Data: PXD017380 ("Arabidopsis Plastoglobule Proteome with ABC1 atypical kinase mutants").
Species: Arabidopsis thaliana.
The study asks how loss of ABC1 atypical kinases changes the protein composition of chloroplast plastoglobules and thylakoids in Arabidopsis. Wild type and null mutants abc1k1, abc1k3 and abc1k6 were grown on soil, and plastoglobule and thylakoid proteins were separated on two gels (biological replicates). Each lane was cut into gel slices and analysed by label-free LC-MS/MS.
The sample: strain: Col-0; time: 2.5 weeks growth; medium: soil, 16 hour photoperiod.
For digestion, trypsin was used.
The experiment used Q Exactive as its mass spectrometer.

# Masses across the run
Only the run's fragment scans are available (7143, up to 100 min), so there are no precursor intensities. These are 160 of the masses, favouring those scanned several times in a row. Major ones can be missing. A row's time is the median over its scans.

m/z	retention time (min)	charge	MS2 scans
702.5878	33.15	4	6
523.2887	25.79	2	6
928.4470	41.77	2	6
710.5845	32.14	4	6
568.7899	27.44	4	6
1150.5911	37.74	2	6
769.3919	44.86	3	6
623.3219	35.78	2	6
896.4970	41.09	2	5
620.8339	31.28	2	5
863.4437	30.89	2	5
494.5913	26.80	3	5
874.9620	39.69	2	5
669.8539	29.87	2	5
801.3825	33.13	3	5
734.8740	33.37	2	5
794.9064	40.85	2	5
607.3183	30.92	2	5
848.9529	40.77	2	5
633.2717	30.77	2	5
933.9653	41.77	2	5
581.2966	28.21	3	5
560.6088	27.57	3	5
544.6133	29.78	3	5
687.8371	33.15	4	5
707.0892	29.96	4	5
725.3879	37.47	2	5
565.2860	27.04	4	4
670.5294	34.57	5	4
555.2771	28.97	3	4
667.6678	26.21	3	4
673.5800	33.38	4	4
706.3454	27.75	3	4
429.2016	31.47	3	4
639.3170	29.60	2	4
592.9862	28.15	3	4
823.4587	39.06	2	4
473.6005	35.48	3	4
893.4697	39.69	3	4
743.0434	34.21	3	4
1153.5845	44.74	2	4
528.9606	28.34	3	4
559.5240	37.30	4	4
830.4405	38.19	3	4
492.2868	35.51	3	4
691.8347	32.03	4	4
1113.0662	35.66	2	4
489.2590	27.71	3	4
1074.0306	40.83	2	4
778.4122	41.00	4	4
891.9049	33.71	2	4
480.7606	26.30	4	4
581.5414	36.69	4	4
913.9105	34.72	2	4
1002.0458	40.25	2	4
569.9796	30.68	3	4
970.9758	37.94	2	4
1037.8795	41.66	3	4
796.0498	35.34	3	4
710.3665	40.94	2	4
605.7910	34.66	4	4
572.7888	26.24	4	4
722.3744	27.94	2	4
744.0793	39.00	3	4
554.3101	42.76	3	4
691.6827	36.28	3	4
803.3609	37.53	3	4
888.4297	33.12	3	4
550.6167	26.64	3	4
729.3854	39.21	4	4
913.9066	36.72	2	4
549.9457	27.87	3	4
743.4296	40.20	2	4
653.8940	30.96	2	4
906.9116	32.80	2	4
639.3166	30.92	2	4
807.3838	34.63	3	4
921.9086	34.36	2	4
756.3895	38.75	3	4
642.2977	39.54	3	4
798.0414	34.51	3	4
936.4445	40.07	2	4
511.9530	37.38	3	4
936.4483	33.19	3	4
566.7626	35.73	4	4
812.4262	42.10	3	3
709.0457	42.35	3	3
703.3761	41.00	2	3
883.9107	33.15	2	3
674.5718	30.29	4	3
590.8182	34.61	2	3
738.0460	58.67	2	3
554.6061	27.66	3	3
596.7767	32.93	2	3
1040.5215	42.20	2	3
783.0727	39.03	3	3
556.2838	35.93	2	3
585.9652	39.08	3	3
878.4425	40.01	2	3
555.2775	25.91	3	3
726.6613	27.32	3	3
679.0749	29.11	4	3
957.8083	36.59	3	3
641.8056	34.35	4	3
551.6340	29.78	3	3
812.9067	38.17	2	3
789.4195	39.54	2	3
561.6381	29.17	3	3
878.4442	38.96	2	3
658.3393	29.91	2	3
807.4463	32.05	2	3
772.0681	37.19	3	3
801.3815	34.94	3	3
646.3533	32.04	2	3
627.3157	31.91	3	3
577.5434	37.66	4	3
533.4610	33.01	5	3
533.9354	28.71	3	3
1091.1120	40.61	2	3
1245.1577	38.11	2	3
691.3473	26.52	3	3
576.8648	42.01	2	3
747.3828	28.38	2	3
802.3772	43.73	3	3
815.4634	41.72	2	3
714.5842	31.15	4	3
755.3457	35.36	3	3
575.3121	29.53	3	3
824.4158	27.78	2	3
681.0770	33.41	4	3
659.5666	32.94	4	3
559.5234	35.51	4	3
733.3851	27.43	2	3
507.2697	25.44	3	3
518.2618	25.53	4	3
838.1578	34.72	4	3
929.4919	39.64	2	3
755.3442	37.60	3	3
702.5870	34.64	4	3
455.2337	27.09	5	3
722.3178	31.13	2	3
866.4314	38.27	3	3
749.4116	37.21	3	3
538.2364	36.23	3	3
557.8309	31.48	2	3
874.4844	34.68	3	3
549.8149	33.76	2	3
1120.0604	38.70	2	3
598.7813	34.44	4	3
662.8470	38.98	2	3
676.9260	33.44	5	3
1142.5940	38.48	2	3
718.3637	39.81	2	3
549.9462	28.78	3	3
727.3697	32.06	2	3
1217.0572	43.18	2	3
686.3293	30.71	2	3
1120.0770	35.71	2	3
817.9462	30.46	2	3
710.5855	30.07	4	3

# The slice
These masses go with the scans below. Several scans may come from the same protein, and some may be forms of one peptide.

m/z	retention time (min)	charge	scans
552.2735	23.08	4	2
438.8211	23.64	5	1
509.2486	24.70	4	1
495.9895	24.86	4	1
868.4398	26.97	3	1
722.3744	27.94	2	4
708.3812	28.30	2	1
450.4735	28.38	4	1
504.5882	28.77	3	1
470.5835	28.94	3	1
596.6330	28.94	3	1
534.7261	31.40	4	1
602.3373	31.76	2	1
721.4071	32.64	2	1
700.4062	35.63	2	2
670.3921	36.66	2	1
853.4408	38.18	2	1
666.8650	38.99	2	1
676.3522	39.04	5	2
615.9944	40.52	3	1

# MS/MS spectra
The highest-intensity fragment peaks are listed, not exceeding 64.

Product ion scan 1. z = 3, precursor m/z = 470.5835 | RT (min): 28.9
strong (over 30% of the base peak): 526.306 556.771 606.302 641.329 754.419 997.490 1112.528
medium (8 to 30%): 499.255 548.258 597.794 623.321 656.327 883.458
Ions assigned:
- 526.306: y(4)
- 641.329: y(5)
- 754.419: y(6)
- 883.458: y(7)
- 997.490: y(8)
- 499.255: y(8)(2+)
- 1112.528: y(9)
- 556.771: y(9)(2+)
- 606.302: y(10)(2+)
- 656.327: b(6)
- 623.321: y(5)-18
- 548.258: y(9)-17(2+)
- 597.794: y(10)-17(2+)
Possible peptides:
#1 VVVDNELDLEHK (almost certain, 99%)

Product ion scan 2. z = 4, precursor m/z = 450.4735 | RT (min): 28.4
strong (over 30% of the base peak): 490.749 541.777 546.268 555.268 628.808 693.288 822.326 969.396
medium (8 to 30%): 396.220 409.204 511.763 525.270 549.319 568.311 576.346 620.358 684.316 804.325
Ions assigned:
- 409.204: y(6)(2+)
- 490.749: y(7)(2+)
- 555.268: y(8)(2+)
- 628.808: y(9)(2+)
- 546.268: y(8)-18(2+)
- 684.316: y(10)-18(2+)
- 396.220: b(4)-18
- 525.270: b(5)-18
Possible peptides:
#1 EKGVEFEYREEDLR (highly likely, 90%)

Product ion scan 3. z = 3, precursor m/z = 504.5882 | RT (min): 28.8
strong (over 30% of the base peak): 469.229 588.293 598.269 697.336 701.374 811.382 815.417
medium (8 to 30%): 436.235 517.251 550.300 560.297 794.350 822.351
Ions assigned:
- 469.229: y(3)
- 598.269: y(4)
- 697.336: y(5)
- 811.382: y(6)
- 517.251: b(6)
- 588.293: b(7)
- 701.374: b(8)
- 815.417: b(9)
- 794.350: y(6)-17
- 560.297: a(7)
- 550.300: int(PPGAIN)
Possible peptides:
#1 AGHPPGAINVEMYR (highly likely, 90%)

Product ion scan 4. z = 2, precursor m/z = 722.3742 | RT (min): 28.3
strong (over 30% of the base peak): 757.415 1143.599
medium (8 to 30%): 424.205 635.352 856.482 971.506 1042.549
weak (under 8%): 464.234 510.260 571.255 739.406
Ions assigned:
- 464.234: y(4)
- 757.415: y(7)
- 856.482: y(8)
- 971.506: y(9)
- 1042.549: y(10)
- 1143.599: y(11)
- 739.406: y(7)-18
- 510.260: int(PPVSE)
Possible peptides:
#1 SNVTADVPPVSETK (highly likely, 90%)

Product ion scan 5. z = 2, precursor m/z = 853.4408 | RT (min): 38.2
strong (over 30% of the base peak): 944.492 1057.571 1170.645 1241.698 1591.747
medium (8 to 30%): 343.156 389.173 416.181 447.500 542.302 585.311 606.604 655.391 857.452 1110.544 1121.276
Ions assigned:
- 542.302: y(5)
- 655.391: y(6)
- 857.452: y(8)
- 944.492: y(9)
- 1057.571: y(10)
- 1170.645: y(11)
- 1241.698: y(12)
- 585.311: b(6)-64
Possible peptides:
#1 M(+15.99)GLM(+15.99)ALISSDIPGVNR (highly likely, 90%)

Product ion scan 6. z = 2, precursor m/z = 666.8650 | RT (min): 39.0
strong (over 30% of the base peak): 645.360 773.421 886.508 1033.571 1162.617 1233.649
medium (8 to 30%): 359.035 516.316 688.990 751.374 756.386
Ions assigned:
- 516.316: y(4)
- 645.360: y(5)
- 773.421: y(6)
- 886.508: y(7)
- 1033.571: y(8)
- 1162.617: y(9)
- 1233.649: y(10)
- 756.386: y(6)-17
Possible peptides:
#1 VAEFLQELEVR (almost certain, 99%)

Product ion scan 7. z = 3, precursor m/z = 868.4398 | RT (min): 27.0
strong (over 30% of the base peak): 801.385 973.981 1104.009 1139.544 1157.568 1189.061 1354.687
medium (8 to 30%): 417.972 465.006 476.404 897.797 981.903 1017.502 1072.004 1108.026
Ions assigned:
- 801.385: y(7)
- 1354.687: y(12)
- 1104.009: y(20)(2+)
- 1139.544: y(21)(2+)
- 1189.061: y(22)(2+)
Possible peptides:
#1 IIVAC(+57.02)SSAGTM(+15.99)K(+14.02)PTQNLPEGQQSR (less likely, 35%)

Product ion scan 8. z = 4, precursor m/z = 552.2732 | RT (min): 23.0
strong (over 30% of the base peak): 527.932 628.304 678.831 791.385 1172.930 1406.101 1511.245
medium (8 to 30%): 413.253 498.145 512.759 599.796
Ions assigned:
- 599.796: y(10)(2+)
- 628.304: y(11)(2+)
- 678.831: y(12)(2+)
- 791.385: y(14)(2+)
- 527.932: y(14)(3+)
Possible peptides:
#1 VM(+15.99)IHQPQTGC(+71.04)GGHVEDVRR (less likely, 25%)
#2 VMIH(+15.99)QPQTGC(+71.04)GGHVEDVRR (less likely, 10%)

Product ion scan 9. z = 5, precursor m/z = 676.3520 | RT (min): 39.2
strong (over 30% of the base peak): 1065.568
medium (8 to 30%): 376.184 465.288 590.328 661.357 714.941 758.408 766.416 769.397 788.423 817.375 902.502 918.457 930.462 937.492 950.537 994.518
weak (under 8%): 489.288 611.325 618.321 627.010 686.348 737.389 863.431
Ions assigned: nothing assigned
Possible peptides: unidentified

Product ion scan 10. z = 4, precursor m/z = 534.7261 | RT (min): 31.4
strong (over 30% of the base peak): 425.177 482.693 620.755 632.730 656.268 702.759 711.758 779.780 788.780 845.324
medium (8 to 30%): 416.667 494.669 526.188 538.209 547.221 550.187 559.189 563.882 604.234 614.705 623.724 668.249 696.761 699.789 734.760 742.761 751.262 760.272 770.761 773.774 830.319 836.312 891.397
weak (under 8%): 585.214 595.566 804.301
Ions assigned: nothing assigned
Possible peptides: unassigned

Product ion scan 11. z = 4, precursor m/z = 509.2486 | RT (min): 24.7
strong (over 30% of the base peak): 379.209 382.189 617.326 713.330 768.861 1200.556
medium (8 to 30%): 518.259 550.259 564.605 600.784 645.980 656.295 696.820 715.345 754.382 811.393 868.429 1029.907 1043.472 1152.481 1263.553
Ions assigned:
- 518.259: y(4)
- 617.326: y(5)
- 754.382: y(6)
- 811.393: y(7)
- 868.429: y(8)
- 550.259: y(10)(2+)
- 1200.556: y(11)
- 600.784: y(11)(2+)
- 713.330: y(13)(2+)
- 656.295: y(12)-17(2+)
- 768.861: y(14)-17(2+)
- 1263.553: b(12)-17
- 379.209: int(IHQ)
- 382.189: int(MIH)
Possible peptides:
#1 VMIHQPQTGC(+71.04)GGHVEDVR (about even, 40%)

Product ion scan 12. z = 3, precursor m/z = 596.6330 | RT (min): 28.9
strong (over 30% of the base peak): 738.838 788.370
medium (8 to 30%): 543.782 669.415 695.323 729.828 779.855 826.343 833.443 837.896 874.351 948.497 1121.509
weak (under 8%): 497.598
Ions assigned:
- 833.443: y(9)
- 948.497: y(10)
- 695.323: y(14)(2+)
- 738.838: y(15)(2+)
- 788.370: y(16)(2+)
- 837.896: y(17)(2+)
- 729.828: y(15)-18(2+)
- 779.855: y(16)-17(2+)
Possible peptides:
#1 IVVSSC(+57.02)GHDGPFGATGVK (highly likely, 90%)

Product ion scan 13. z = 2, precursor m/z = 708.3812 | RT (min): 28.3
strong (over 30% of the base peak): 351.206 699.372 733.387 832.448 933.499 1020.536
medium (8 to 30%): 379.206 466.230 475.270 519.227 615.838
Ions assigned:
- 733.387: y(7)
- 832.448: y(8)
- 933.499: y(9)
- 1020.536: y(10)
- 615.838: y(12)(2+)
- 466.230: b(5)-17
- 699.372: prec-18(2+)
Possible peptides:
#1 QGPLSTVGNSTNIK (highly likely, 90%)

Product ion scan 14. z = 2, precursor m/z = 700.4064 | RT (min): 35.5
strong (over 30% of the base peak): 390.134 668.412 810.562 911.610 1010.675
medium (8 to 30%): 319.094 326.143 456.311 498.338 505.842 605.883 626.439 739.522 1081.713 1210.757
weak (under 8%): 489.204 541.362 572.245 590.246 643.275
Ions assigned:
- 498.338: y(4)
- 626.439: y(5)
- 739.522: y(6)
- 810.562: y(7)
- 911.610: y(8)
- 456.311: y(8)(2+)
- 1010.675: y(9)
- 505.842: y(9)(2+)
- 1081.713: y(10)
- 541.362: y(10)(2+)
- 1210.757: y(11)
- 605.883: y(11)(2+)
- 319.094: b(2)
- 390.134: b(3)
- 489.204: b(4)
- 590.246: b(5)
- 572.245: b(5)-18
- 643.275: b(6)-18
Possible peptides:
#1 (+42.01)-M(+15.99)EAVTAIKPLIR (almost certain, 99%)

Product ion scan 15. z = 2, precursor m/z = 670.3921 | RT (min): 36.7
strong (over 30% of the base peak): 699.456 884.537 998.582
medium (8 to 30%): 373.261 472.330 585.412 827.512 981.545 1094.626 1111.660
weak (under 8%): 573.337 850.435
Ions assigned:
- 373.261: y(3)
- 472.330: y(4)
- 585.412: y(5)
- 699.456: y(6)
- 827.512: y(7)
- 884.537: y(8)
- 998.582: y(9)
- 1111.660: y(10)
- 981.545: y(9)-17
- 1094.626: y(10)-17
- 850.435: b(8)-18
Possible peptides:
#1 DLLNGQNIVVVR (almost certain, 99%)

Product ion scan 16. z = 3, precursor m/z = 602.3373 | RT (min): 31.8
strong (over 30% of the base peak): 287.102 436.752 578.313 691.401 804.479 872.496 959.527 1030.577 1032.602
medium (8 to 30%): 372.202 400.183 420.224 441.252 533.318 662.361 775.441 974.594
Ions assigned:
- 872.496: y(8)
- 436.752: y(8)(2+)
- 959.527: y(9)
- 1030.577: b(10)
Possible peptides:
#1 RIATYVAASPDLVGFPK (highly likely, 90%)

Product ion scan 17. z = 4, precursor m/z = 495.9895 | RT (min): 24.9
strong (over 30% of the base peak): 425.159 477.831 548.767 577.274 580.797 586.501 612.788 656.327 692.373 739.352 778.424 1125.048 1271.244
Ions assigned:
- 692.373: y(5)
- 548.767: y(8)(2+)
- 577.274: y(9)(2+)
- 612.788: y(10)(2+)
- 656.327: b(6)
- 580.797: y(10)-64(2+)
- 739.352: b(7)-18
Possible peptides:
#1 GHYLNATAGTC(+57.02)E(+14.02)EM(+15.99)IKR (less likely, 15%)
#2 GHYLNATAGTC(+57.02)E(+14.02)EM(+15.99)LKR (less likely, 15%)
#3 GHYLNATAGTC(+57.02)EE(+14.02)M(+15.99)IKR (less likely, 5%)

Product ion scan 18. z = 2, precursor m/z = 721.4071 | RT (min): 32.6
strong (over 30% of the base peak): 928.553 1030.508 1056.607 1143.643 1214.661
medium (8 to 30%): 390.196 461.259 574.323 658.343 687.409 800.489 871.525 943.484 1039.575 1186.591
Ions assigned:
- 390.196: y(4)
- 574.323: y(6)
- 687.409: y(7)
- 800.489: y(8)
- 871.525: y(9)
- 928.553: y(10)
- 1056.607: y(11)
- 1143.643: y(12)
- 1214.661: y(13)
- 1039.575: y(11)-17
Possible peptides:
#1 GVAASQGALLLAGGEK (almost certain, 99%)

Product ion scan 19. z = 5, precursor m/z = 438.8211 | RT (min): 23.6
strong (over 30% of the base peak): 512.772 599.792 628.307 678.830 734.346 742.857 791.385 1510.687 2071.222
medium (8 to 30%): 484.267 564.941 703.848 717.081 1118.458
Ions assigned:
- 512.772: y(9)(2+)
- 599.792: y(10)(2+)
- 628.307: y(11)(2+)
- 678.830: y(12)(2+)
- 742.857: y(13)(2+)
- 791.385: y(14)(2+)
- 734.346: y(13)-17(2+)
Possible peptides:
#1 VMIHQPQTGC(+71.04)GGHVEDVRR (about even, 40%)

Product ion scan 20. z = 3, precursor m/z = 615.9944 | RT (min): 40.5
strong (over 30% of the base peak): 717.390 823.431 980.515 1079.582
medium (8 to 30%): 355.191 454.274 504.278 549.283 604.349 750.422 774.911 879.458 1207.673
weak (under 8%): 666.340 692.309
Ions assigned:
- 504.278: y(4)
- 750.422: y(6)
- 879.458: y(7)
- 980.515: y(8)
- 1079.582: y(9)
- 1207.673: y(10)
- 604.349: y(10)(2+)
- 717.390: y(12)(2+)
- 774.911: y(13)(2+)
- 823.431: y(14)(2+)
Possible peptides:
#1 SLPDPEKVTEFVSELR (almost certain, 99%)

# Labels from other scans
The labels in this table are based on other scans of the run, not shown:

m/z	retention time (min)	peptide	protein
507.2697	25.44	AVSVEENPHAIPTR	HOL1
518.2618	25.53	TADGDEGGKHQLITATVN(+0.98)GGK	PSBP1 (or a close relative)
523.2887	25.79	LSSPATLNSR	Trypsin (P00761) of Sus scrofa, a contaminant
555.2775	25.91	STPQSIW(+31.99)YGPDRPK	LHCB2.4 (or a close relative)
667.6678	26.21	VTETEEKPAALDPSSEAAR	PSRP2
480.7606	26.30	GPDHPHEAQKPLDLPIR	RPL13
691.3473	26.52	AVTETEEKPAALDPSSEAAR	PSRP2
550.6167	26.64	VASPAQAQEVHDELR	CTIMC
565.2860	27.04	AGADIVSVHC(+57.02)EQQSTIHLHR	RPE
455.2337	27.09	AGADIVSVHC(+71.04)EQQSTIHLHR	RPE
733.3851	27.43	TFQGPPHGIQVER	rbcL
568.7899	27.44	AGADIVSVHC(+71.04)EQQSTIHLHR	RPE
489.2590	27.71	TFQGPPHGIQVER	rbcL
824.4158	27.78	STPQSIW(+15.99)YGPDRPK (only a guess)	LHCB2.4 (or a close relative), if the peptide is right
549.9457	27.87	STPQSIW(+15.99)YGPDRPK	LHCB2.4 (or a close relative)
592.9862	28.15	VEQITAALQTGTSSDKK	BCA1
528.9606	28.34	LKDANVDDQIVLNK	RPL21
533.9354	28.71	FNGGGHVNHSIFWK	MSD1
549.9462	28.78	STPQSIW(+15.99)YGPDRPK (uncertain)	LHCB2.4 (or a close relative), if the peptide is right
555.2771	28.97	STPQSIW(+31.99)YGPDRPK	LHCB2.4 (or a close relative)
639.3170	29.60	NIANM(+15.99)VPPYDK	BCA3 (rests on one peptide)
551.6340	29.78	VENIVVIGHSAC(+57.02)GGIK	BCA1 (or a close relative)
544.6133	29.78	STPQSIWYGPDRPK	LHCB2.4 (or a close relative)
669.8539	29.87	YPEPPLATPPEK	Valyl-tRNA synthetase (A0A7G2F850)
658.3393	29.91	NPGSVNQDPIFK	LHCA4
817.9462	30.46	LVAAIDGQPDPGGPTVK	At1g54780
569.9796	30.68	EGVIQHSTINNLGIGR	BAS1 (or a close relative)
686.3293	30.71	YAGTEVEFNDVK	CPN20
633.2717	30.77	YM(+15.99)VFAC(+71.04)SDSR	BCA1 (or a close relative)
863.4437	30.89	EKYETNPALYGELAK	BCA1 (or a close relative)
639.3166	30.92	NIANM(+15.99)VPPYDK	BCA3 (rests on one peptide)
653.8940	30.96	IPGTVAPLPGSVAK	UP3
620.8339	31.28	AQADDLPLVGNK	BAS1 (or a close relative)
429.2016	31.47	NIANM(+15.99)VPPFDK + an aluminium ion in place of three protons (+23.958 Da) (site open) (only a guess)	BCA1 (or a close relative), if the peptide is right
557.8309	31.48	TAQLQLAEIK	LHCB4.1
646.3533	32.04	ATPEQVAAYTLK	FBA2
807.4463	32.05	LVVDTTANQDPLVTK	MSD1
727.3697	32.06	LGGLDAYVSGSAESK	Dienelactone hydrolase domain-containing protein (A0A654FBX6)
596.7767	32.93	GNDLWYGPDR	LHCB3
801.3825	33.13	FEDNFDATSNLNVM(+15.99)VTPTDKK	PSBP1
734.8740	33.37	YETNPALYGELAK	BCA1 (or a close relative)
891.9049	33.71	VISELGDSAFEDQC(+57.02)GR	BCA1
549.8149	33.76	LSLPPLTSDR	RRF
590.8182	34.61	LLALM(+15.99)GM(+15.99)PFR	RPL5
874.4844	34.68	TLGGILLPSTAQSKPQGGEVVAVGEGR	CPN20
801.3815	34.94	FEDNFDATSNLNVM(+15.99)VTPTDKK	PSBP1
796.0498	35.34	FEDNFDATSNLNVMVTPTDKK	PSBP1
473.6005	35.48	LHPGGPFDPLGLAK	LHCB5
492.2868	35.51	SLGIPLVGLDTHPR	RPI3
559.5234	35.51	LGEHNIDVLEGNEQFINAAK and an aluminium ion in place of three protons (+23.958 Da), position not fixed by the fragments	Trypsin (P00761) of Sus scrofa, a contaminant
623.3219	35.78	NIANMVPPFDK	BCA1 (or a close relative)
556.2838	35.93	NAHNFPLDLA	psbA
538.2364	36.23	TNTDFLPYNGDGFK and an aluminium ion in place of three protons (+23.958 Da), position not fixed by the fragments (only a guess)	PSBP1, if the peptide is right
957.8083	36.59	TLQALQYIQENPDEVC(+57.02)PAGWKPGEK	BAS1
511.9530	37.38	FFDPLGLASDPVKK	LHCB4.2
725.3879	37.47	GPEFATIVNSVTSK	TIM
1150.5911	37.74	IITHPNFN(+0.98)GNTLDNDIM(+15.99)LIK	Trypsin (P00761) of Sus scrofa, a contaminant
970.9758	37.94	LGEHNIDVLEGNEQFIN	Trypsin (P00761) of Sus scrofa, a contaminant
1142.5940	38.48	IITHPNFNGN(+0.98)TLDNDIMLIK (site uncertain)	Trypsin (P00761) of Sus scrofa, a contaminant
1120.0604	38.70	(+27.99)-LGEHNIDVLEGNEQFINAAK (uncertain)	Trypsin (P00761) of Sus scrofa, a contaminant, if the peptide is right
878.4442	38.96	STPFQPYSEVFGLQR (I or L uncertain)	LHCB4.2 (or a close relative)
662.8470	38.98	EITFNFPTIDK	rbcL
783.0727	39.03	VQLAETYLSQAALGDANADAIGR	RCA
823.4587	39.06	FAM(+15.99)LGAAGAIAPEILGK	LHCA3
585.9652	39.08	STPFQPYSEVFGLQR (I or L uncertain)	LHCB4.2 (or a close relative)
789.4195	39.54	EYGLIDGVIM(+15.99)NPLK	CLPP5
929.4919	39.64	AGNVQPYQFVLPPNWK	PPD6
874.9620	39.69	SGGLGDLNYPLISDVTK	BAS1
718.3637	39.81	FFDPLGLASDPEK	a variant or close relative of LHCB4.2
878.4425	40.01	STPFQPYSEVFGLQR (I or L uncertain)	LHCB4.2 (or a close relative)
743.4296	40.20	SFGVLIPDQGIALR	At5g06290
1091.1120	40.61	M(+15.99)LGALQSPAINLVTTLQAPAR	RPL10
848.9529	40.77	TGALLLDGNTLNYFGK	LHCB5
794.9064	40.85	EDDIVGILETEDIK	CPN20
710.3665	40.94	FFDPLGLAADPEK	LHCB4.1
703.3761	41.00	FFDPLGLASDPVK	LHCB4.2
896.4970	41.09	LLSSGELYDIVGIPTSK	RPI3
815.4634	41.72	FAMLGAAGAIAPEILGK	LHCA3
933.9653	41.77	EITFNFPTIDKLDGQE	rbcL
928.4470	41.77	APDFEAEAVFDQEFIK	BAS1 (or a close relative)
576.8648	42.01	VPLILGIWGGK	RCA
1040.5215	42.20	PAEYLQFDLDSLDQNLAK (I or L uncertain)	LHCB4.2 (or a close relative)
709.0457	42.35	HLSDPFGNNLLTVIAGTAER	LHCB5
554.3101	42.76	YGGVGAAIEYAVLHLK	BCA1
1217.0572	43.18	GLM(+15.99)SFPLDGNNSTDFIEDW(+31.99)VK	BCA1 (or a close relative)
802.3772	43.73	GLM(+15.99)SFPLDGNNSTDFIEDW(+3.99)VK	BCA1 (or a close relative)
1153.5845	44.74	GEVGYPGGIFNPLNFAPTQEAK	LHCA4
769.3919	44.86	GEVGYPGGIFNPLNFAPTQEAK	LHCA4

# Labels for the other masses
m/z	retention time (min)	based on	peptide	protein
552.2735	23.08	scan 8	VM(+15.99)IHQPQTGC(+71.04)GGHVEDVRR (only a guess)	CLPP6, if the peptide is right
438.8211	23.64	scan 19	VMIHQPQTGC(+71.04)GGHVEDVRR (only a guess)	CLPP6, if the peptide is right
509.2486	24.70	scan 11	VMIHQPQTGC(+71.04)GGHVEDVR (only a guess)	CLPP6, if the peptide is right
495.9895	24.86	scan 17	GHYLNATAGTC(+57.02)E(+14.02)EM(+15.99)IKR (only a guess)	rbcL (or a close relative), if the peptide is right
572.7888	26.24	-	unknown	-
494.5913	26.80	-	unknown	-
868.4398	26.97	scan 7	IIVAC(+57.02)SSAGTM(+15.99)K(+14.02)PTQNLPEGQQSR (only a guess)	At4g27700, if the peptide is right
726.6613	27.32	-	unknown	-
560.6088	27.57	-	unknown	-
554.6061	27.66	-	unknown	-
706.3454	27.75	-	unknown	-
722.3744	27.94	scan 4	SNVTADVPPVSETK	THF1
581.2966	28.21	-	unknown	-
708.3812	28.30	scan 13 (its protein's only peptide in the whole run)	QGPLSTVGNSTNIK	APK1 (rests on one peptide)
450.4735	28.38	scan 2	EKGVEFEYREEDLR	GSTU19
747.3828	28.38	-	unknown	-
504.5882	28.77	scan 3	AGHPPGAINVEMYR	At4g27700
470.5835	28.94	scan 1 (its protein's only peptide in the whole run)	VVVDNELDLEHK	PAP10 (rests on one peptide)
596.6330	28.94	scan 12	IVVSSC(+57.02)GHDGPFGATGVK	THI1
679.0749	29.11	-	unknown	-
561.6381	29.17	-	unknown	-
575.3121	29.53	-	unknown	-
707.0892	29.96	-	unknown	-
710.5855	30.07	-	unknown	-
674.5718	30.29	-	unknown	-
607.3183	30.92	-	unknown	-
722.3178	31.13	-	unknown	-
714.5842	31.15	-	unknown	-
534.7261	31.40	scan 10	unknown	-
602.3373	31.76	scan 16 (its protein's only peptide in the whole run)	RIATYVAASPDLVGFPK	Myb-like domain-containing protein (A0A178UGA3) (rests on one peptide)
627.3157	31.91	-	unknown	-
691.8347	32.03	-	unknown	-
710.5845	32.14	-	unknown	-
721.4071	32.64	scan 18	GVAASQGALLLAGGEK	CLPP6
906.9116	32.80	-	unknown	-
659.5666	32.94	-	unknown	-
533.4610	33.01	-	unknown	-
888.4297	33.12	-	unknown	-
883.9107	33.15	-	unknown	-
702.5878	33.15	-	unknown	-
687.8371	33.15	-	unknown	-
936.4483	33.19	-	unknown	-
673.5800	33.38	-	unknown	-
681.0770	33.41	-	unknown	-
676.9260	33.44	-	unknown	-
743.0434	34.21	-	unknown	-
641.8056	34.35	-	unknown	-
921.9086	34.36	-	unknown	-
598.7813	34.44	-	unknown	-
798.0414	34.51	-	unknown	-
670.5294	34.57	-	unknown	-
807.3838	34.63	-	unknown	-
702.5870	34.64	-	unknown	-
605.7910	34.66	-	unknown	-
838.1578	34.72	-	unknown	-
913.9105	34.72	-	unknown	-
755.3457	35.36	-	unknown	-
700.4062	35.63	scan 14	(+42.01)-M(+15.99)EAVTAIKPLIR	NQR
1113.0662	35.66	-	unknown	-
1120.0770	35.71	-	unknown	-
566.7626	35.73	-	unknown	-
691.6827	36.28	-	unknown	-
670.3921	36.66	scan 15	DLLNGQNIVVVR	RPL13AA
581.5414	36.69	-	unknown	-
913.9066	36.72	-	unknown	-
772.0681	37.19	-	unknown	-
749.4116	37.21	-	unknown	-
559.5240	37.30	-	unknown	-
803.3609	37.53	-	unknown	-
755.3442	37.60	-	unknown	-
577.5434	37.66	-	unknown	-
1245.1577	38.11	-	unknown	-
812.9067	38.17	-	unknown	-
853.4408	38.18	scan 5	M(+15.99)GLM(+15.99)ALISSDIPGVNR	5'-deoxynucleotidase (A0A5S9X0Z0)
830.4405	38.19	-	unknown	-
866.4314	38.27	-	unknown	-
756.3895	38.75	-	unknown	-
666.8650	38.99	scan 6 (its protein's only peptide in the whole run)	VAEFLQELEVR	GSTU16 (rests on one peptide)
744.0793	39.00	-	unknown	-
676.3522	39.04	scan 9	unknown	-
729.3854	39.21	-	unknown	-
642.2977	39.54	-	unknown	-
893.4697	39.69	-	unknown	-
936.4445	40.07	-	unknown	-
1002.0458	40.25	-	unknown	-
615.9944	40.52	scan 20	SLPDPEKVTEFVSELR	GSTU19
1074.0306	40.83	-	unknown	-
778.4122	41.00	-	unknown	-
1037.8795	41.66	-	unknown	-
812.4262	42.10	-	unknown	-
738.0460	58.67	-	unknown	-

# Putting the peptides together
- Scans 2 and 20: 2 peptides of Glutathione S-transferase U19 (GSTU19, Q9ZRW8). These scans cover residues 25-38 and 198-213 of its 219 residues.